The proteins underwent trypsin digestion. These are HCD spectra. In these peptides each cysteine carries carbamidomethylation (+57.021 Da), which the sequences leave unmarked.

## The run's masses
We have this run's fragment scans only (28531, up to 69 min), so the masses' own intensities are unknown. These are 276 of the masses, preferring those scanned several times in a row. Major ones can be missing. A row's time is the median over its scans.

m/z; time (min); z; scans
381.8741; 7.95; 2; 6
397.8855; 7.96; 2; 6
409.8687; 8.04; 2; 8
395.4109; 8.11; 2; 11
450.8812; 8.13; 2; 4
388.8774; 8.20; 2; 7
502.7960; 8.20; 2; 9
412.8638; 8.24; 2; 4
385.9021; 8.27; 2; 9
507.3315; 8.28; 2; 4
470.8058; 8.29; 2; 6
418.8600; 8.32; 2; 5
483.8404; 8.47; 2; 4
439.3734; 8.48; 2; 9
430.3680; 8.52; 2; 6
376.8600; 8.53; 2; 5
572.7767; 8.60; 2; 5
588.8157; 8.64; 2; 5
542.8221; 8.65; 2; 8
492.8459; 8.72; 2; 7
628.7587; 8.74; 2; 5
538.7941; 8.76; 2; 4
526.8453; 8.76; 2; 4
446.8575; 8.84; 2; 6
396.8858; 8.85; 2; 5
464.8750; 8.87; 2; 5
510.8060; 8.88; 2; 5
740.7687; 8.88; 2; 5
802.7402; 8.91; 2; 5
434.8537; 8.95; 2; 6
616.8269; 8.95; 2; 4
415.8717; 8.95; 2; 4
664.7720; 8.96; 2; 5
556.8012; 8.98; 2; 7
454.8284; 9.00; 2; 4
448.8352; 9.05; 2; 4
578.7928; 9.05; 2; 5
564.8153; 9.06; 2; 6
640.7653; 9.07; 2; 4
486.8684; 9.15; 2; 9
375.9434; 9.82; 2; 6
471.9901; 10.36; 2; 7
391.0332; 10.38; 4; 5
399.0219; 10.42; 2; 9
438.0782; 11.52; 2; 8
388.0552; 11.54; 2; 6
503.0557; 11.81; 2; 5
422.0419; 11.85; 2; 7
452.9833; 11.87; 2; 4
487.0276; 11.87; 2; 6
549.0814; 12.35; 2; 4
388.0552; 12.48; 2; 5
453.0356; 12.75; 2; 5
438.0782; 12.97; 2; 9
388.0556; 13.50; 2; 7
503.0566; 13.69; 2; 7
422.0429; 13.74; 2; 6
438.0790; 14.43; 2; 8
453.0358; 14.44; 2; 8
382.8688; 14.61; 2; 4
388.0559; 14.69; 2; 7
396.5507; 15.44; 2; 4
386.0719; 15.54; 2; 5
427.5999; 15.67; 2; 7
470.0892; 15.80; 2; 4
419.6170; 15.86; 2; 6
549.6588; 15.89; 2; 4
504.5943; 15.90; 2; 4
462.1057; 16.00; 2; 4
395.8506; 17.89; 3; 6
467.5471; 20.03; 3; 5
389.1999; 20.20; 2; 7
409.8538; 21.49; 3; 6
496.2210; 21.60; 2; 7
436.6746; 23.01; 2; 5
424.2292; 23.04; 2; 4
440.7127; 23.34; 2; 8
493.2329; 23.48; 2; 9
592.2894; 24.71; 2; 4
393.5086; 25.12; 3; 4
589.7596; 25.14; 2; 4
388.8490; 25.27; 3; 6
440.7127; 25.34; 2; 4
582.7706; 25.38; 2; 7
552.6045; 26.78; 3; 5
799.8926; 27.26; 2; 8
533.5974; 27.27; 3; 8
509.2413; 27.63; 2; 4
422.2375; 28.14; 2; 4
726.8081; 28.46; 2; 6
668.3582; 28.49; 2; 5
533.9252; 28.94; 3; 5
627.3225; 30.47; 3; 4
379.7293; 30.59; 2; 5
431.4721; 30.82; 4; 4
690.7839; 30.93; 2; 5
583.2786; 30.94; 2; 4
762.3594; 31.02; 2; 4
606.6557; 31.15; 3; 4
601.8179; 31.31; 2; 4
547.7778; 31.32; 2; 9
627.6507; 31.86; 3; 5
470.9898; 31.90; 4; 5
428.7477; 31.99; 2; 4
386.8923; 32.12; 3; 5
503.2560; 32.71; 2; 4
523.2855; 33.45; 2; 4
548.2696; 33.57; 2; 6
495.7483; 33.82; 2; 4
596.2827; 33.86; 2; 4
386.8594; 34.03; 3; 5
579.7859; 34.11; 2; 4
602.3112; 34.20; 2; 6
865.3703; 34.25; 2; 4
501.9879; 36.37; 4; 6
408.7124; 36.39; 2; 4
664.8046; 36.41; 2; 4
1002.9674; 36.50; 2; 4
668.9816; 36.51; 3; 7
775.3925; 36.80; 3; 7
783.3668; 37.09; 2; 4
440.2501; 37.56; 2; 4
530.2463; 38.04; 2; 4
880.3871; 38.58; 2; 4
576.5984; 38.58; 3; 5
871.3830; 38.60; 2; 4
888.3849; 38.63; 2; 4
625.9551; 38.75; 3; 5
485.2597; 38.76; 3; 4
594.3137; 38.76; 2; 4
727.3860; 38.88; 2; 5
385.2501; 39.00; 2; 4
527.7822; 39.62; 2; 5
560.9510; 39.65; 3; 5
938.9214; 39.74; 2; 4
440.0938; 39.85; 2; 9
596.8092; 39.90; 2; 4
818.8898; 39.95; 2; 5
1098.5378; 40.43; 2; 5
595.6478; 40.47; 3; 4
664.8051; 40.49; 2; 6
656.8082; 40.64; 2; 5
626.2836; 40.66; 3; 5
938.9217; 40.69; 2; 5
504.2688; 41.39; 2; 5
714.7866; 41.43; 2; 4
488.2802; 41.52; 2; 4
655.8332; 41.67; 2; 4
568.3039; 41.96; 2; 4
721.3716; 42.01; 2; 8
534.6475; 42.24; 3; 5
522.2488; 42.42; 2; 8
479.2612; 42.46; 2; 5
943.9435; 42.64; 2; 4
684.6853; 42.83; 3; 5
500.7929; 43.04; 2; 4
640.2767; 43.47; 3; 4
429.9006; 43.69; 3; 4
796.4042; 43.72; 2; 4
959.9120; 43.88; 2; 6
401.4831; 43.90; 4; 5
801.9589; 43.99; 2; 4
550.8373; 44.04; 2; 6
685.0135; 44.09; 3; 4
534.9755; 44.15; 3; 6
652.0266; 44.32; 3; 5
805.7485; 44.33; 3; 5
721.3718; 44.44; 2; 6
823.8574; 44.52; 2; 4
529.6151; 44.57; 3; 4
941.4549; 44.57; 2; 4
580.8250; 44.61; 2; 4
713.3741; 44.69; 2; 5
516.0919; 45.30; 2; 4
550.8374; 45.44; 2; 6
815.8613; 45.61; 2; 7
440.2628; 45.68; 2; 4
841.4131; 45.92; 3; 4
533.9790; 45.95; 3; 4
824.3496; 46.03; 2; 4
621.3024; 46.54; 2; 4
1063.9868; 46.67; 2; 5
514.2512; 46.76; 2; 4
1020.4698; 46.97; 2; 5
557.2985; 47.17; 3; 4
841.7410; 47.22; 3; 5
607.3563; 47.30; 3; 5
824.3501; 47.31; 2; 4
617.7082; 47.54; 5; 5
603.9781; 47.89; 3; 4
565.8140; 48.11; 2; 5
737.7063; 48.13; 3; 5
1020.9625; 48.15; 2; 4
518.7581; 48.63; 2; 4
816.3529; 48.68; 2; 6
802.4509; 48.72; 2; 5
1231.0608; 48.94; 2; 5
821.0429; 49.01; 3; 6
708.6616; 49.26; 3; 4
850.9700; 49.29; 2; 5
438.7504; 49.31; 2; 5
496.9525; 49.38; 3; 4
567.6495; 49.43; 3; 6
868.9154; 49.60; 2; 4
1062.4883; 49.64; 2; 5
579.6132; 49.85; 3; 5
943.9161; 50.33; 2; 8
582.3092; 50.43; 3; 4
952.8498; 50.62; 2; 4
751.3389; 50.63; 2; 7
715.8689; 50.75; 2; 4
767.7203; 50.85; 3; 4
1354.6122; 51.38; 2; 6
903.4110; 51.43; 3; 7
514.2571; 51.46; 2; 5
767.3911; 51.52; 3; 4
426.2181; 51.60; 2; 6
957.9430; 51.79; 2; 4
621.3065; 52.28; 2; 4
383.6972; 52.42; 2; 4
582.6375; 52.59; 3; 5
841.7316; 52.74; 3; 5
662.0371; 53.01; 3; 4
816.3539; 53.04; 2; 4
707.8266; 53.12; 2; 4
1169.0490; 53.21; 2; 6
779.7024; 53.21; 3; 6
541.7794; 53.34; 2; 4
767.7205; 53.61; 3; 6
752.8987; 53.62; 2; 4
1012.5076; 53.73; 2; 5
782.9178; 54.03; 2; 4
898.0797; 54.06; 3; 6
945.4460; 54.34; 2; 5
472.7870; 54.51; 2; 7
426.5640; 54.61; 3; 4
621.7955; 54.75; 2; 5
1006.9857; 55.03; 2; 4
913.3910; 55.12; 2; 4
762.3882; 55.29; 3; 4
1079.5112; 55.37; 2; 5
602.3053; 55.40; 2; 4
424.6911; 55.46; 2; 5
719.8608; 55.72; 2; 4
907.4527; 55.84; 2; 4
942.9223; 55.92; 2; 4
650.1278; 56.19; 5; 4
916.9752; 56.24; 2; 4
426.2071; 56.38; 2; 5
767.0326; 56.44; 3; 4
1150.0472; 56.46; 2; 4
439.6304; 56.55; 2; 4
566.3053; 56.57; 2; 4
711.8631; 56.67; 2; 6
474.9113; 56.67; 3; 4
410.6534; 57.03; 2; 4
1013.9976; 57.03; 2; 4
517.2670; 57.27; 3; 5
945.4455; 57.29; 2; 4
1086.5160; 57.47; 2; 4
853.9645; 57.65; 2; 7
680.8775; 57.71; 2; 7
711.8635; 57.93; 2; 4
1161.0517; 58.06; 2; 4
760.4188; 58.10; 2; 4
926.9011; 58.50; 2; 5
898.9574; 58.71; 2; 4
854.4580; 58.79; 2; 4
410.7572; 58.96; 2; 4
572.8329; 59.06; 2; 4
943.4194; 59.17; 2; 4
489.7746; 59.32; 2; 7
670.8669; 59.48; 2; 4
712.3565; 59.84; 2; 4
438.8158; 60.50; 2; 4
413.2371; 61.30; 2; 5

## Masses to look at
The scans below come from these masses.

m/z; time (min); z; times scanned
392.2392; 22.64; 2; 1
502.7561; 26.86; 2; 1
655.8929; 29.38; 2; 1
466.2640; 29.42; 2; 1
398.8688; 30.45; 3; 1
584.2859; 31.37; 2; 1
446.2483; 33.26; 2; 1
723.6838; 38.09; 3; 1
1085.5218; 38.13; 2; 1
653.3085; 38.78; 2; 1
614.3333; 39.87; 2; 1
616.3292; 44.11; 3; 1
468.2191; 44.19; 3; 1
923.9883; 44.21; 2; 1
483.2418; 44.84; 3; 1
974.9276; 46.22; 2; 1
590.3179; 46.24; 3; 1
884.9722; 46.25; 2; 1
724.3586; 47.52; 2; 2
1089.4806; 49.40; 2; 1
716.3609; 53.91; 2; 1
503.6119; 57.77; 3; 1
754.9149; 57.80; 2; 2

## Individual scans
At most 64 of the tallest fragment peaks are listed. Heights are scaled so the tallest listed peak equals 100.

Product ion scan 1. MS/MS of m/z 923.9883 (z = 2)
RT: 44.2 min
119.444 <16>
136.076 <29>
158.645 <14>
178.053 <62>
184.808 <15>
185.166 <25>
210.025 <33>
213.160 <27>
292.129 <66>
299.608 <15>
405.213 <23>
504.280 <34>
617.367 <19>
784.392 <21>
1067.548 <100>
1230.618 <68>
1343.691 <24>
Hits:
#1 IVYQIYPSVSHLDQGK (highly likely, 90%)
Peak annotations:
y7	784.392
y10	1067.548
y11	1230.618
y12	1343.691
b2	213.160
b4	504.280
b5	617.367
a2	185.166
YQ internal	292.129
YQI internal	405.213
immonium Y	136.076

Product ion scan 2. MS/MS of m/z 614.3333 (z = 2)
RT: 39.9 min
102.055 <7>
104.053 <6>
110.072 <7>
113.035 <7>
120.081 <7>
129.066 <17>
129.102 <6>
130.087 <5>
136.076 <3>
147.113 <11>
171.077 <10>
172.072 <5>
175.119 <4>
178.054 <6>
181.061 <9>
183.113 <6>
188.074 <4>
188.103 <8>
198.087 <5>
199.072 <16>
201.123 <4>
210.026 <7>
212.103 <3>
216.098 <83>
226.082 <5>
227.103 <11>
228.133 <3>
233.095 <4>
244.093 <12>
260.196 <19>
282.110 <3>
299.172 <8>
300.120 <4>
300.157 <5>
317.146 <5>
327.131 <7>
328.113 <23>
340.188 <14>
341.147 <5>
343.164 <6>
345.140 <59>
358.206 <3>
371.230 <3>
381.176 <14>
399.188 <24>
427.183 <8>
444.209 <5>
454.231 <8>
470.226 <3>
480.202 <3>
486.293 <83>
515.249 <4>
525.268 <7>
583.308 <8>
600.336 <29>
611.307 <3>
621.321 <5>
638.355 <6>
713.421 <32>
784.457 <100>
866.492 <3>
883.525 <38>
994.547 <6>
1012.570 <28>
Hits:
#1 TNEVALNPELK (almost certain, 99%)
Peak annotations:
y1	147.113
y2	260.196
y4	486.293
y5	600.336
y6	713.421
y7	784.457
y8	883.525
y9	1012.570
b2	216.098
b3	345.140
b4	444.209
b5	515.249
y1-H2O	129.102
y1-NH3	130.087
y3-H2O	371.230
y5-NH3	583.308
y8-NH3	866.492
b2-H2O	198.087
b2-NH3	199.072
b3-H2O	327.131
b3-NH3	328.113
b4-NH3	427.183
b6-NH3	611.307
a2	188.103
a3	317.146
NP internal	212.103
NE-H2O internal	226.082
PE internal	227.103
LN internal	228.133
NE internal	244.093
ALN internal	299.172
EVA internal	300.157
PEL internal	340.188
NPE internal	341.147
NEV internal	343.164
LNPE internal	454.231
immonium E	102.055

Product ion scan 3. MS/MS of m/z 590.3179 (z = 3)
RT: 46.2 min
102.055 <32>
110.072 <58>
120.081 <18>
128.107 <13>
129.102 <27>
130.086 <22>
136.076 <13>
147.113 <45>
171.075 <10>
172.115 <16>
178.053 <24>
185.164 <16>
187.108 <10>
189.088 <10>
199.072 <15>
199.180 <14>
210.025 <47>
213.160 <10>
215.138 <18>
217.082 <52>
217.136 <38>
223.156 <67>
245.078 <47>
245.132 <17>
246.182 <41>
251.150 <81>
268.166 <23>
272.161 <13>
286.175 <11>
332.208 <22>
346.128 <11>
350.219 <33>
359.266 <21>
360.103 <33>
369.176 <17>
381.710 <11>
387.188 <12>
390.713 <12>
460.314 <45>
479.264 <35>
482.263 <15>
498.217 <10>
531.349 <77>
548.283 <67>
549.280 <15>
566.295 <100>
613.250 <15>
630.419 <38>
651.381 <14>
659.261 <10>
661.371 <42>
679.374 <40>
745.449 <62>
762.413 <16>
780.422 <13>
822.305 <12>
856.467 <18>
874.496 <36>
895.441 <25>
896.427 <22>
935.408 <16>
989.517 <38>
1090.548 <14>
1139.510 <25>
Hits:
#1 HIVESLTDEDVATIVK (almost certain, 99%)
Peak annotations:
y1	147.113
y2	246.182
y3	359.266
y4	460.314
y5	531.349
y6	630.419
y7	745.449
y8	874.496
y9	989.517
y10	1090.548
b2	251.150
b3	350.219
b4	479.264
b5	566.295
b6	679.374
b7	780.422
b7 2+	390.713
b8	895.441
b10	1139.510
y1-H2O	129.102
y1-NH3	130.086
y8-H2O	856.467
b3-H2O	332.208
b5-H2O	548.283
b6-H2O	661.371
b7-H2O	762.413
b7-H2O 2+	381.710
a2	223.156
a6	651.381
IV-CO internal	185.164
ES-CO internal	189.088
ES-H2O internal	199.072
IV internal	213.160
LT internal	215.138
ES internal	217.082
DE internal	245.078
ATI-H2O internal	268.166
VAT internal	272.161
ATI internal	286.175
DED internal	360.103
DVAT internal	387.188
immonium E	102.055
immonium H	110.072

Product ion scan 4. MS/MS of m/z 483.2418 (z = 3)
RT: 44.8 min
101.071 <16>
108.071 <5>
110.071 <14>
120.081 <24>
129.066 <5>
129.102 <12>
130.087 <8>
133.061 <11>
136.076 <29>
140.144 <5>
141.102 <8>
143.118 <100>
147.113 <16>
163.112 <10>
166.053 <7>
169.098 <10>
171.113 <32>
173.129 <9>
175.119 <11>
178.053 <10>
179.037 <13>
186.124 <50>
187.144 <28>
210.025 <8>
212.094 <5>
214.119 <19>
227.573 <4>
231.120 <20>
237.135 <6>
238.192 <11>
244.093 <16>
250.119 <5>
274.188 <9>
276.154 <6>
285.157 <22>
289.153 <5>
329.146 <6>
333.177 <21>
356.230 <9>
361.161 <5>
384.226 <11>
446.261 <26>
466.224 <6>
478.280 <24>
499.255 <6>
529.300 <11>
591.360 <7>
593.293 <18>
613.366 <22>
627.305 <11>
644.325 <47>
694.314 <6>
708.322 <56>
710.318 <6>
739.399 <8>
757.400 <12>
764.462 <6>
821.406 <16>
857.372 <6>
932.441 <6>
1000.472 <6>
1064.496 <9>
Hits:
#1 GLNVDQLN[+0.9840]M[+15.9949]LGEK (almost certain, 99%)
Peak annotations:
y1	147.113
y2	276.154
y3	333.177
y4	446.261
y5	593.293
y6	708.322
y7	821.406
y9	1064.496
b2	171.113
b3	285.157
b4	384.226
b5	499.255
b6	627.305
y1-H2O	129.102
y1-NH3	130.087
y5-CH4SO	529.300
y6-CH4SO	644.325
y8-NH3	932.441
y8-H2O 2+	466.224
a2	143.118
a4	356.230
NVD internal	329.146
immonium Q	101.071

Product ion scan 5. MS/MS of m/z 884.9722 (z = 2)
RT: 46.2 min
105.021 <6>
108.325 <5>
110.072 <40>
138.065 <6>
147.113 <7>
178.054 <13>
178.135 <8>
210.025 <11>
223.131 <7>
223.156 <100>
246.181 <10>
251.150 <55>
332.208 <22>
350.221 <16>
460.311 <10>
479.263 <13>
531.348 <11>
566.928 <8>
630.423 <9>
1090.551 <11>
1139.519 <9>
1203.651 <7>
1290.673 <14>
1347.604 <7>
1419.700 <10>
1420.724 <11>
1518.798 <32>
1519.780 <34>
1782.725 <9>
The same neutral mass as scan 3, at another charge and at about the same time. Shared peaks include scan 3's b4, b10, y1, y2, y4, y5, y6 and y10.
Hits:
#1 HIVESLTDEDVATIVK (almost certain, 99%)
Peak annotations:
y1	147.113
y2	246.181
y4	460.311
y5	531.348
y6	630.423
y10	1090.551
y11	1203.651
y12	1290.673
y13	1419.700
y14	1518.798
b2	251.150
b3	350.221
b4	479.263
b10	1139.519
b3-H2O	332.208
a2	223.156
immonium H	110.072

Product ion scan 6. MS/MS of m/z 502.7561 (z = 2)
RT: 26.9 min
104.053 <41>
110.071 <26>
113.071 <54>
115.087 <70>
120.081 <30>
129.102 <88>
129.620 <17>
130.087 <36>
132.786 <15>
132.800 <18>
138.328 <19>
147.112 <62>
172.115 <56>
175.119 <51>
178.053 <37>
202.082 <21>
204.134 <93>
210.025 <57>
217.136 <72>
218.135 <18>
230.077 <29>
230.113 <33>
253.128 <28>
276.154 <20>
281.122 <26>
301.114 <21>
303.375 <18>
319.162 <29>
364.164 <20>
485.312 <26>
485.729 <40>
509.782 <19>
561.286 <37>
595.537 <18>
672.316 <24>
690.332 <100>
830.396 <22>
Hits: unidentified

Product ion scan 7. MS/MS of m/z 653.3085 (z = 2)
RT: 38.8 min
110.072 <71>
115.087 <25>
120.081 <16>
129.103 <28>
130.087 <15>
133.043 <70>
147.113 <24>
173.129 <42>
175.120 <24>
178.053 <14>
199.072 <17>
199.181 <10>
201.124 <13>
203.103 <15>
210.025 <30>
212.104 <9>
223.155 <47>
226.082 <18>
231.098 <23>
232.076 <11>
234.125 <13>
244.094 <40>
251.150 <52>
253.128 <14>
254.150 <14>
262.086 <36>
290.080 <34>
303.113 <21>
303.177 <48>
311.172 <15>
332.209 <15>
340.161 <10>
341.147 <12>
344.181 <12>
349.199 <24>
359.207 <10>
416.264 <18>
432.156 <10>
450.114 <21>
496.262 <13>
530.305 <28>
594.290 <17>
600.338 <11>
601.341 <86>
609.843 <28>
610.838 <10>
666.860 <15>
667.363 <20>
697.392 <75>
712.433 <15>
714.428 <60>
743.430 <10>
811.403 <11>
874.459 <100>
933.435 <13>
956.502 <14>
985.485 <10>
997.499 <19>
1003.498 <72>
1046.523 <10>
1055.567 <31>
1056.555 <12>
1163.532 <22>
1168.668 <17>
Hits:
#1 AACECLANLGAR (almost certain, 99%)
Peak annotations:
y1	175.120
y3	303.177
y4	416.264
y5	530.305
y6	601.341
y7	714.428
y8	874.459
y9	1003.498
y10	1163.532
b3	303.113
b4	432.156
y9-H2O	985.485
a2	115.087
CEC internal	450.114
immonium C(cam)	133.043

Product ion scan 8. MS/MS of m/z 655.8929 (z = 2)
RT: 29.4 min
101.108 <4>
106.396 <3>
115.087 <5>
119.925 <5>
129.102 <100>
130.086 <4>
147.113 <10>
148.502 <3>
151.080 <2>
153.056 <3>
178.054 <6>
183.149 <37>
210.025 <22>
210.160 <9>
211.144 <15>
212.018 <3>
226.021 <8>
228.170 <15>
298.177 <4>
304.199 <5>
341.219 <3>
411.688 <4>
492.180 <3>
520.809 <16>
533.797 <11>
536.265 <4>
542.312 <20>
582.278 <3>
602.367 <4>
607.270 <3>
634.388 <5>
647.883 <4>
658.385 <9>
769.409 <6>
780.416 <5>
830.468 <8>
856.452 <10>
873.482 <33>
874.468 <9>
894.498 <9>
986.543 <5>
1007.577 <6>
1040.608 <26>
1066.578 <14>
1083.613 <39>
Hits:
#1 KVPISQTGPVR[+0.9840]K (highly likely, 90%)
Peak annotations:
y1	147.113
y2	304.199
y6	658.385
y8	873.482
y9	986.543
y10	1083.613
y10 2+	542.312
b2	228.170
b10	1007.577
y1-H2O	129.102
y1-NH3	130.086
y7-NH3	769.409
y8-NH3	856.452
y10-NH3	1066.578
y10-NH3 2+	533.797
b2-H2O	210.160
b2-NH3	211.144
a1	101.108
PIS internal	298.177

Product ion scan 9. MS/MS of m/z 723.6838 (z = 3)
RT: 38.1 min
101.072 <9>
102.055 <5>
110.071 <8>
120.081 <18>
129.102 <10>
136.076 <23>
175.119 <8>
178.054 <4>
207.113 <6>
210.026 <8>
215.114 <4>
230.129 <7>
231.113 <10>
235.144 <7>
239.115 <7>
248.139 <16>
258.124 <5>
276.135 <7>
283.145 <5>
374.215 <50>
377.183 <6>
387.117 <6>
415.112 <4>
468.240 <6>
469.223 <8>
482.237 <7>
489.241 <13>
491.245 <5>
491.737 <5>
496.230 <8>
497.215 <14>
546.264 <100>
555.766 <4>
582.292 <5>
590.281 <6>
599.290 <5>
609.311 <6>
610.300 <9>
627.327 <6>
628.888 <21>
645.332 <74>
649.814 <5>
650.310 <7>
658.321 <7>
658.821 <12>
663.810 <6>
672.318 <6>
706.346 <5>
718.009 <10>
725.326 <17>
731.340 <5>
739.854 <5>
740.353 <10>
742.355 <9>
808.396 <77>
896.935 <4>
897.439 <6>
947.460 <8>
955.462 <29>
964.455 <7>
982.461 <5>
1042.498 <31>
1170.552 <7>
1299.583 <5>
Hits:
#1 QFTHIDKEQSFYVGDAAGR (almost certain, 99%)
Peak annotations:
y1	175.119
y4	374.215
y5	489.241
y6	546.264
y7	645.332
y8	808.396
y9	955.462
y10	1042.498
y11	1170.552
y16 2+	896.935
y17 2+	947.460
b2	276.135
b3	377.183
b5	627.327
b6	742.355
y2-NH3	215.114
b2-H2O	258.124
b4-H2O	496.230
b4-NH3	497.215
b5-H2O	609.311
b5-NH3	610.300
b6-NH3	725.326
b8-NH3	982.461
b8-H2O 2+	491.245
b8-NH3 2+	491.737
b9-NH3 2+	555.766
b11-H2O 2+	672.318
a1	101.072
a2	248.139
precursor-NH3 3+	718.009
TH internal	239.115
immonium E	102.055
immonium H	110.071
immonium F	120.081
immonium Y	136.076
y16 2+ iso1	897.439

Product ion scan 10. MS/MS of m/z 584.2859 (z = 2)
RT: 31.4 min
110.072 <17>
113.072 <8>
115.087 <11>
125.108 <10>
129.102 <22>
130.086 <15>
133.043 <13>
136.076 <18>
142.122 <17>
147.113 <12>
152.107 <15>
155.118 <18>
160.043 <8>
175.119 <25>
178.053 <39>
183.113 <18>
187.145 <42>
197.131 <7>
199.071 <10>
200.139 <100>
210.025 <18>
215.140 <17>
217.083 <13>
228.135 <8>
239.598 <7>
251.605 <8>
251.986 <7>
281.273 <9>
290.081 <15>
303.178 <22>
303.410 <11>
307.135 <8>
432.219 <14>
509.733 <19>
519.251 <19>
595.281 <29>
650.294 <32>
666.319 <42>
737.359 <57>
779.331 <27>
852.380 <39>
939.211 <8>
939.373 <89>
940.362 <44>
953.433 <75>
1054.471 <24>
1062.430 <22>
Hits:
#1 LTTDAAYQER (almost certain, 99%)
Peak annotations:
y1	175.119
y3	432.219
y4	595.281
y5	666.319
y6	737.359
y7	852.380
y8	953.433
y9	1054.471
b2	215.140
b2-H2O	197.131
a2	187.145
immonium Y	136.076

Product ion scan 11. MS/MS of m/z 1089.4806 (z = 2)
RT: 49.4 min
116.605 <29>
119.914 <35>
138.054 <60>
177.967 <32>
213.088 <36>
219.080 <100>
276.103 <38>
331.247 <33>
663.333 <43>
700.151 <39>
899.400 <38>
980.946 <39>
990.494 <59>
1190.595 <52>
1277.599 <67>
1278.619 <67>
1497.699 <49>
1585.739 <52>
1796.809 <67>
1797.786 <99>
Hits:
#1 AM[+15.9949]YPDSGYSAETGGIMENLR (highly likely, 90%)
Peak annotations:
y9	990.494
y11	1190.595
y12	1277.599
y14	1497.699
y17	1796.809
b2	219.080

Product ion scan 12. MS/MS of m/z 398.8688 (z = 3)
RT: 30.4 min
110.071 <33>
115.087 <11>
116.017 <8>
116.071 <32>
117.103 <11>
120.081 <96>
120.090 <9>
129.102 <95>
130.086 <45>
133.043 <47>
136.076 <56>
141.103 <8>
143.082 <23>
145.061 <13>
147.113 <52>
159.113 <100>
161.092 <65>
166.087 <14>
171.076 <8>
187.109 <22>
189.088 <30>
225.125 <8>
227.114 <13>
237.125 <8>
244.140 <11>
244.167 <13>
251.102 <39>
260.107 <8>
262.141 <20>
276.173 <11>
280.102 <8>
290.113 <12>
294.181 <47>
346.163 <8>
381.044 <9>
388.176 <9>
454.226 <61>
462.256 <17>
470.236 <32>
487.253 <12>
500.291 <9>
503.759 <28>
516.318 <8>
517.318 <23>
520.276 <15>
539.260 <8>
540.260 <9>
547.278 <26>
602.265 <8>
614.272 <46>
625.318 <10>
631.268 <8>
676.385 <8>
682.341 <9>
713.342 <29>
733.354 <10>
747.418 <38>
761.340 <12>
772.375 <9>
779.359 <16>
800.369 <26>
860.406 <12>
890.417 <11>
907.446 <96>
Hits:
#1 TSVCARPEFK (almost certain, 99%)
Peak annotations:
y1	147.113
y2	294.181
y4	520.276
y5	676.385
y6	747.418
y7	907.446
y7 2+	454.226
y8 2+	503.759
y9 2+	547.278
b2	189.088
b7	772.375
y1-H2O	129.102
y1-NH3	130.086
y7-NH3	890.417
b2-H2O	171.076
a2	161.092
CAR internal	388.176
immonium F	120.081
immonium C(cam)	133.043

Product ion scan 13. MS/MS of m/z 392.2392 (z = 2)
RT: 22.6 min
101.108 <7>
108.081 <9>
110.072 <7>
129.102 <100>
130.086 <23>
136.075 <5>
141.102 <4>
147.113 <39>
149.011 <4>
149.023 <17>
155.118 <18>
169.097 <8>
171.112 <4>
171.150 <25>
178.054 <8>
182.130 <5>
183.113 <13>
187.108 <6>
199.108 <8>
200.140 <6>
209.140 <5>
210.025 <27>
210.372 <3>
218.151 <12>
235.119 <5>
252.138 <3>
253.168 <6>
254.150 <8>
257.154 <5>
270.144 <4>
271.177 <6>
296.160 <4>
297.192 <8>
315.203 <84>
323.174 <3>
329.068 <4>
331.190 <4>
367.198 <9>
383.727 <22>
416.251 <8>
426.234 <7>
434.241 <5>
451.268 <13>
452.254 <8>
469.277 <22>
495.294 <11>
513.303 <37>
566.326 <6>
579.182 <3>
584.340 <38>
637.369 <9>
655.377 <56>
Hits:
#1 KAAPTPAK (almost certain, 99%)
Peak annotations:
y1	147.113
y2	218.151
y3	315.203
y4	416.251
y5	513.303
y5 2+	257.154
y6	584.340
y7	655.377
b2	200.140
b3	271.177
b5	469.277
b6	566.326
b7	637.369
y1-H2O	129.102
y1-NH3	130.086
y3-H2O	297.192
y5-H2O	495.294
b2-H2O	182.130
b2-NH3	183.113
b3-H2O	253.168
b3-NH3	254.150
b5-H2O	451.268
b5-NH3	452.254
a1	101.108
precursor-NH3 2+	383.727
AP-CO internal	141.102
AP internal	169.097
PT-CO internal	171.112
PT internal	199.108
APT internal	270.144
PTP internal	296.160
APTP internal	367.198

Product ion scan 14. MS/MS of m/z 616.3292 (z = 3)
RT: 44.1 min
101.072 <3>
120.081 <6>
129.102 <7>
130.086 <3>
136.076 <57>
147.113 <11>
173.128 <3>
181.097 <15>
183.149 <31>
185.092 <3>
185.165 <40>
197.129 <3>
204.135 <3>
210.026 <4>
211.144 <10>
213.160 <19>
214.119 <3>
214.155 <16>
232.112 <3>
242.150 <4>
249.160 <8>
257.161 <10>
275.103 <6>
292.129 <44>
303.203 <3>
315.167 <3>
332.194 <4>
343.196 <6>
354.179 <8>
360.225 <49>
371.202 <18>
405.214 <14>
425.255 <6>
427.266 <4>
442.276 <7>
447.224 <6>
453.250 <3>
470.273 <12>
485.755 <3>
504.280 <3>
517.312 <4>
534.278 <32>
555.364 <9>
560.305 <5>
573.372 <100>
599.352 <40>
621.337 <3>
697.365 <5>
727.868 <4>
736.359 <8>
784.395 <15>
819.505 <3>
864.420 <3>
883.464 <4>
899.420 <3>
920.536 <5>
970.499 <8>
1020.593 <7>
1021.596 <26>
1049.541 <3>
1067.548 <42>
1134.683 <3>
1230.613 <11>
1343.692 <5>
Same neutral mass as scan 1, in a different charge state and at about the same time. Recurring here: that scan's b2, b4, y7, y10, y11 and y12.
Hits:
#1 IVYQIYPSVSHLDQGK (almost certain, 99%)
Peak annotations:
y1	147.113
y2	204.135
y3	332.194
y4	447.224
y5	560.305
y6	697.365
y7	784.395
y8	883.464
y9	970.499
y9 2+	485.755
y10	1067.548
y10 2+	534.278
y11	1230.613
y12	1343.692
b2	213.160
b4	504.280
y1-H2O	129.102
y1-NH3	130.086
y3-NH3	315.167
y10-H2O	1049.541
y13-NH3 2+	727.868
b5-H2O	599.352
a2	185.165
PS internal	185.092
QI-CO internal	214.155
QI internal	242.150
YQ internal	292.129
YQI internal	405.214
PSVSHL internal	621.337
immonium Q	101.072
immonium Y	136.076

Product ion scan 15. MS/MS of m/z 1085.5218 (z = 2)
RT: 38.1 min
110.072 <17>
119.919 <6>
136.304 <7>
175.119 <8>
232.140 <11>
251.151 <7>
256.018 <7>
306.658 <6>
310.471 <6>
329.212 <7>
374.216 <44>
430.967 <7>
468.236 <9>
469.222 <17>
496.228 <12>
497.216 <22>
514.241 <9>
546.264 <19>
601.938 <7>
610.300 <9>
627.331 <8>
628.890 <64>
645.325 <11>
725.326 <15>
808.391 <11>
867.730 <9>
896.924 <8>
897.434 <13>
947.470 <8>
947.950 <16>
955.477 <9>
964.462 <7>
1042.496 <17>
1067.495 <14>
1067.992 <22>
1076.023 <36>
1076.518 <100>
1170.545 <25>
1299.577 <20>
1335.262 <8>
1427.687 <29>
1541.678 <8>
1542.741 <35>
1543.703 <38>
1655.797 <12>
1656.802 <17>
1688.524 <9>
Hits:
#1 QFTHIDKEQSFYVGDAAGR via the M+1 peak (almost certain, 99%)
Peak annotations:
y1	175.119
y2	232.140
y4	374.216
y6	546.264
y7	645.325
y8	808.391
y9	955.477
y10	1042.496
y11	1170.545
y12	1299.577
y13	1427.687
y14	1542.741
y15	1655.797
y16 2+	896.924
y17 2+	947.470
b4	514.241
b5	627.331
y9-H2O 2+	469.222
b4-H2O	496.228
b4-NH3	497.216
b5-NH3	610.300
b6-NH3	725.326
precursor-H2O 2+	1076.023
precursor-NH3 2+	1076.518
HI internal	251.151
immonium H	110.072
y15 iso1	1656.802

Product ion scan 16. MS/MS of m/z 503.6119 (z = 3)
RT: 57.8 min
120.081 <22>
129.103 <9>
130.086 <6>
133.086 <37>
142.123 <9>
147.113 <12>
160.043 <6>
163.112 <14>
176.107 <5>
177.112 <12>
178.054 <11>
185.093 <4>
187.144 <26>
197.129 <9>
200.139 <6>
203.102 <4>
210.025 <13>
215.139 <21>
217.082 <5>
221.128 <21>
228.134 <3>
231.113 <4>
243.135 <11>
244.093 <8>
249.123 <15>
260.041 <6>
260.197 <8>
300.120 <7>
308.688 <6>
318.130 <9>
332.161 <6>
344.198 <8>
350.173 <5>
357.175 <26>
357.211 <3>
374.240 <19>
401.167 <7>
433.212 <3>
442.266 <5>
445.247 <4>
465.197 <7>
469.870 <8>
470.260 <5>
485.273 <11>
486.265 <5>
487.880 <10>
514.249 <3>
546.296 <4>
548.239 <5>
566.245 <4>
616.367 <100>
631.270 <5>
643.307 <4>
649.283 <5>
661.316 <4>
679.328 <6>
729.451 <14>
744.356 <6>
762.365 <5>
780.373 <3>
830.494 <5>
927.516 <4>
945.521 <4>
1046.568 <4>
Hits:
#1 ITFTTDTILENLK (almost certain, 99%)
Peak annotations:
y1	147.113
y2	260.197
y3	374.240
y5	616.367
y5 2+	308.688
y6	729.451
y7	830.494
y8	945.521
y9	1046.568
b2	215.139
b6	679.328
b7	780.373
y1-H2O	129.103
y1-NH3	130.086
y3-NH3	357.211
y4-H2O	485.273
y8-H2O	927.516
b2-H2O	197.129
b3-H2O	344.198
b4-H2O	445.247
b5-H2O	546.296
b6-H2O	661.316
b7-H2O	762.365
a2	187.144
TT-H2O internal	185.093
NL-CO internal	200.139
TT internal	203.102
TD internal	217.082
TF-CO internal	221.128
NL internal	228.134
TF-H2O internal	231.113
LE internal	243.135
EN internal	244.093
TF internal	249.123
TTD-H2O internal	300.120
TTD internal	318.130
TFT-H2O internal	332.161
TFT internal	350.173
LEN internal	357.175
FTTD internal	465.197
ILEN internal	470.260
immonium F	120.081

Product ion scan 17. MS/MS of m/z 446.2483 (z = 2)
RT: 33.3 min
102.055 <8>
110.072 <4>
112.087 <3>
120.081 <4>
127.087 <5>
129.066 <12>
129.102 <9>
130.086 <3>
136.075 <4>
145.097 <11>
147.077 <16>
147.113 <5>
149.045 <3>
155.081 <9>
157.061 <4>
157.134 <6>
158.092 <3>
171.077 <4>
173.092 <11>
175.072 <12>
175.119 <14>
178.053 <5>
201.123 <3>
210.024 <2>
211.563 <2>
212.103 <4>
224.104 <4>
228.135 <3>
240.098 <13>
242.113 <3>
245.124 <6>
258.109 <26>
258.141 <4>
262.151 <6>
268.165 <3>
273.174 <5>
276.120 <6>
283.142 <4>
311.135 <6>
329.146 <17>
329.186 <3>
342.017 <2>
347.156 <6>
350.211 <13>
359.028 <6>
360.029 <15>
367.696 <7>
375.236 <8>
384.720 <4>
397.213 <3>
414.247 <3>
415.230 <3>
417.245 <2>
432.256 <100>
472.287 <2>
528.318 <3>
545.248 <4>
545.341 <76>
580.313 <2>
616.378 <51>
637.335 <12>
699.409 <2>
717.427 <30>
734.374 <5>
Hits:
#1 SSTAIGLSR (almost certain, 99%)
Peak annotations:
y1	175.119
y2	262.151
y3	375.236
y4	432.256
y5	545.341
y5 2+	273.174
y6	616.378
y7	717.427
b2	175.072
b3	276.120
b4	347.156
y1-NH3	158.092
y2-NH3	245.124
y4-H2O	414.247
y4-NH3	415.230
y5-NH3	528.318
y7-H2O	699.409
y7-H2O 2+	350.211
b2-H2O	157.061
b3-H2O	258.109
b4-H2O	329.146
a2	147.077
TA-CO internal	145.097
TA-H2O internal	155.081
TA internal	173.092
LS internal	201.123
immonium R-NH3	112.087

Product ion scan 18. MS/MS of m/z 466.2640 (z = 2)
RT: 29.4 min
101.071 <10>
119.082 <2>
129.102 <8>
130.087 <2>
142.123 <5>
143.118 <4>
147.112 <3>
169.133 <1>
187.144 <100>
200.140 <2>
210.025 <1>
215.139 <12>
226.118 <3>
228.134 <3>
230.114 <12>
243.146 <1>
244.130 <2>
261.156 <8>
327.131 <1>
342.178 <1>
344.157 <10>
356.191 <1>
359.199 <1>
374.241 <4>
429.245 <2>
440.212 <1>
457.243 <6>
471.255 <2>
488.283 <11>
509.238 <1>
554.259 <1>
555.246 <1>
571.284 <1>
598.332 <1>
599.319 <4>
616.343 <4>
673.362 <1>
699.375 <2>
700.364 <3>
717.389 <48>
Hits:
#1 TITQNLNK (almost certain, 99%)
Peak annotations:
y1	147.112
y2	261.156
y3	374.241
y4	488.283
y5	616.343
y6	717.389
y6 2+	359.199
b2	215.139
y1-H2O	129.102
y1-NH3	130.087
y2-H2O	243.146
y2-NH3	244.130
y4-NH3	471.255
y5-NH3	599.319
y6-H2O	699.375
y6-NH3	700.364
a2	187.144
NL-CO internal	200.140
NL internal	228.134
TQ internal	230.114
NLN internal	342.178
TQN internal	344.157
QNL internal	356.191
ITQN internal	457.243
immonium Q	101.071

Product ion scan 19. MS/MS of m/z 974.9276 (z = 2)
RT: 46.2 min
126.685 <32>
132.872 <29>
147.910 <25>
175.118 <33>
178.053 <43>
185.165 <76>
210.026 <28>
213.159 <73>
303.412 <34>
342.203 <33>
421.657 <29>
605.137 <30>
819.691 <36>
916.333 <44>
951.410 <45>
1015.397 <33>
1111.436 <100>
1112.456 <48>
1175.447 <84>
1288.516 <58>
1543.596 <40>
Hits:
#1 VLESTMICVDNSDYM[+15.9949]R (highly likely, 90%)
Peak annotations:
y1	175.118
y7	916.333
y8	1015.397
y9	1175.447
y10	1288.516
b2	213.159
b3	342.203
y8-CH4SO	951.410
y9-CH4SO	1111.436
a2	185.165

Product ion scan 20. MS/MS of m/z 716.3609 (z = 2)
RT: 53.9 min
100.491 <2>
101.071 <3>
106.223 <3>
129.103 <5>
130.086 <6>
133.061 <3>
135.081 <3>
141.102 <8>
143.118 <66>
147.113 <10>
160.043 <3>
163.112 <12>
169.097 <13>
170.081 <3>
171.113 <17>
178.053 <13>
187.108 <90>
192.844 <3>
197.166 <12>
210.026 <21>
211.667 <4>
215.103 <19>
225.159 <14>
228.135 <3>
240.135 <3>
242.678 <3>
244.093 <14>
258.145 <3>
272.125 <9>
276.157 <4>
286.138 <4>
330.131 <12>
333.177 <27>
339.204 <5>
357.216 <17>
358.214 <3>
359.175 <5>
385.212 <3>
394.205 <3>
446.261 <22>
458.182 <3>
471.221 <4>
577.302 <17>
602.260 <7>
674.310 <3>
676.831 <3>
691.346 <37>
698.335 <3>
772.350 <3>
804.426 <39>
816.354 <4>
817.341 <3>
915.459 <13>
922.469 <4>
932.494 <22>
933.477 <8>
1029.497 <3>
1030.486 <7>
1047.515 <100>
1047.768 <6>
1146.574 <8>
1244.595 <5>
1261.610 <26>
Compared with scan 4, the neutral mass is about 16.00 Da lighter. Shared peaks include that scan's b2, y1, y2, y3 and y4. Moved by the same mass: scan 4's y5 to 577.302.
Hits:
#1 GLN[+0.9840]VDQLNMLGEK (almost certain, 99%)
Peak annotations:
y1	147.113
y2	276.157
y3	333.177
y4	446.261
y5	577.302
y6	691.346
y7	804.426
y8	932.494
y9	1047.515
y10	1146.574
y11	1261.610
b2	171.113
b3	286.138
b4	385.212
y1-H2O	129.103
y1-NH3	130.086
y7-NH3 2+	394.205
y8-NH3	915.459
y9-H2O	1029.497
y9-NH3	1030.486
y11-NH3	1244.595
a2	143.118
a3	258.145
a4	357.216
N[+0.9840]V-CO internal	187.108
N[+0.9840]V internal	215.103
LN internal	228.135
DQ internal	244.093
N[+0.9840]VD internal	330.131
LNM internal	359.175
DQLN internal	471.221
immonium Q	101.071

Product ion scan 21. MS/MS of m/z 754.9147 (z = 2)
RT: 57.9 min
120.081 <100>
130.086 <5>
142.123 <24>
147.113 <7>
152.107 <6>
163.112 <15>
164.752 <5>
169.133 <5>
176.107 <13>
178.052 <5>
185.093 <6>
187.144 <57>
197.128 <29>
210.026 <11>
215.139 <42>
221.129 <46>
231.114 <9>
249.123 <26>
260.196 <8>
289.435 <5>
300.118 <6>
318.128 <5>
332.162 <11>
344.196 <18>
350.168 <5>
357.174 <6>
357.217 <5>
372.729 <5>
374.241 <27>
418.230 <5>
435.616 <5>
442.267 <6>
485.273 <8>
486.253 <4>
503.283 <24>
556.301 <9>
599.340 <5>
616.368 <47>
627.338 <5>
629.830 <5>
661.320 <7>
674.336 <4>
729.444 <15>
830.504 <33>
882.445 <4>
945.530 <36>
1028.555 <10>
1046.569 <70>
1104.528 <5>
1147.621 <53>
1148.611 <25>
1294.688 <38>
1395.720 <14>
Same neutral mass as scan 16, in a different charge state and at about the same time. The peaks in common include that scan's y1, y2, y3, y5, y6, y7, y8 and y9.
Hits:
#1 ITFTTDTILENLK (almost certain, 99%)
Peak annotations:
y1	147.113
y2	260.196
y3	374.241
y4	503.283
y5	616.368
y6	729.444
y7	830.504
y8	945.530
y9	1046.569
y10	1147.621
y11	1294.688
y12	1395.720
b2	215.139
y1-NH3	130.086
y3-NH3	357.217
y4-H2O	485.273
y4-NH3	486.253
y5-NH3	599.340
y9-H2O	1028.555
b2-H2O	197.128
b3-H2O	344.196
b6-H2O	661.320
a2	187.144
TF-CO internal	221.129
TF-H2O internal	231.114
TF internal	249.123
TTD-H2O internal	300.118
TTD internal	318.128
TFT-H2O internal	332.162
TFT internal	350.168
LEN internal	357.174
immonium F	120.081

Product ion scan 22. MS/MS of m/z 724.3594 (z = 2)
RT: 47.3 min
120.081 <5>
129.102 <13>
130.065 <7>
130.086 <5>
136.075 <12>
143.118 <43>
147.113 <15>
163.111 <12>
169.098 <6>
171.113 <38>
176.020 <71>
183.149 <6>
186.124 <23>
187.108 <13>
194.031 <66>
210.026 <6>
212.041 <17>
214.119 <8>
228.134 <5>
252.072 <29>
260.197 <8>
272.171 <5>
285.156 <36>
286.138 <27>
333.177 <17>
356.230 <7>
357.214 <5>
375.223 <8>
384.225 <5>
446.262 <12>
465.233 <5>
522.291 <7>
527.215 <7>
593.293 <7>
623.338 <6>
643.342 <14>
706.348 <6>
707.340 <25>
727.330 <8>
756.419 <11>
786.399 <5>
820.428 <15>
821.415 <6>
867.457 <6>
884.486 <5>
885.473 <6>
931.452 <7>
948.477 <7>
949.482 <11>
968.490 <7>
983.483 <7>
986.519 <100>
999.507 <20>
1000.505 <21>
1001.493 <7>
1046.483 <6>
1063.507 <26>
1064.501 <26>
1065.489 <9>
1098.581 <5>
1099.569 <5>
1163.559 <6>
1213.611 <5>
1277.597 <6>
Same neutral mass as scan 4, at another charge, but 2 min later. A modification may sit on another residue here, which would move the fragments between the two sites. Shared peaks include that scan's b2, b3, b4, y1, y3, y4, y5 and y9.
Hits:
#1 GLNVDQ[+0.9840]LNM[+15.9949]LGEK (highly likely, 90%)
Peak annotations:
y1	147.113
y3	333.177
y4	446.262
y5	593.293
y6	707.340
y7	820.428
y9	1064.501
y10	1163.559
y11	1277.597
b2	171.113
b3	285.156
b4	384.225
y1-H2O	129.102
y1-NH3	130.086
y6-CH4SO	643.342
y8-CH4SO	885.473
y8-H2O	931.452
y9-H2O	1046.483
y10-CH4SO	1099.569
y11-CH4SO	1213.611
a2	143.118
a4	356.230

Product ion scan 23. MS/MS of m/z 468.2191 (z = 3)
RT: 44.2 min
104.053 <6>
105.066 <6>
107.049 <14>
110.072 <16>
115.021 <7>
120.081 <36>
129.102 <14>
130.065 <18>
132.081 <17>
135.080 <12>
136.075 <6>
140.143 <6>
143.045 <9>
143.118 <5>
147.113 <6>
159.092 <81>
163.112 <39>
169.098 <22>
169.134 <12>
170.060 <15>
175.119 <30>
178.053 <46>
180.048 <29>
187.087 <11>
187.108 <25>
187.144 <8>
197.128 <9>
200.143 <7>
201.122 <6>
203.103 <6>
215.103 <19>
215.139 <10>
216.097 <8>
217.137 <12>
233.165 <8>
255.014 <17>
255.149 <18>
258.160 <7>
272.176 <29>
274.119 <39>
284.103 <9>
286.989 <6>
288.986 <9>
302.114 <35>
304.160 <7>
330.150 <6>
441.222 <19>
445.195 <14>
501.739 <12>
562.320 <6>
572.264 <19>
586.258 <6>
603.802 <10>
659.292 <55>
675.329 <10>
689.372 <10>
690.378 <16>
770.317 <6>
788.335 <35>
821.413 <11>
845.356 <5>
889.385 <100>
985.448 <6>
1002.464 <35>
Hits:
#1 VDWLTESMHER (almost certain, 99%)
Peak annotations:
y1	175.119
y2	304.160
y3	441.222
y4	572.264
y5	659.292
y5 2+	330.150
y6	788.335
y7	889.385
y7 2+	445.195
y8	1002.464
y8 2+	501.739
b2	215.103
y6-H2O	770.317
y8-NH3	985.448
y9-NH3 2+	586.258
a2	187.108
LT-CO internal	187.144
LT-H2O internal	197.128
LT internal	215.139
DW-CO internal	274.119
DW internal	302.114
immonium M	104.053
immonium H	110.072
immonium W	159.092

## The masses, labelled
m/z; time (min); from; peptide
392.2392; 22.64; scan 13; KAAPTPAK
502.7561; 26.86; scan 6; not assigned
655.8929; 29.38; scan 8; KVPISQTGPVR[+0.9840]K
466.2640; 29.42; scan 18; TITQNLNK
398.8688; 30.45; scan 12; TSVCARPEFK
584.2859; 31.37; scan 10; LTTDAAYQER
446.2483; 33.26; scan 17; SSTAIGLSR
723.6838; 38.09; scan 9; QFTHIDKEQSFYVGDAAGR
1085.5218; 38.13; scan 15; QFTHIDKEQSFYVGDAAGR via the M+1 peak
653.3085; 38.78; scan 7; AACECLANLGAR
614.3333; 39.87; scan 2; TNEVALNPELK
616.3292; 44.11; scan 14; IVYQIYPSVSHLDQGK
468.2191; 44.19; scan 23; VDWLTESMHER
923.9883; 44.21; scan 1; IVYQIYPSVSHLDQGK
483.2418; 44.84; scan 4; GLNVDQLN[+0.9840]M[+15.9949]LGEK
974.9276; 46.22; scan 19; VLESTMICVDNSDYM[+15.9949]R
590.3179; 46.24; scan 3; HIVESLTDEDVATIVK
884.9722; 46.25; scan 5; HIVESLTDEDVATIVK
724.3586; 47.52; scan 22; GLNVDQ[+0.9840]LNM[+15.9949]LGEK
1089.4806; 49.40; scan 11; AM[+15.9949]YPDSGYSAETGGIMENLR
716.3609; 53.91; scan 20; GLN[+0.9840]VDQLNMLGEK
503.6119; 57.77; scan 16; ITFTTDTILENLK
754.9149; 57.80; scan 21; ITFTTDTILENLK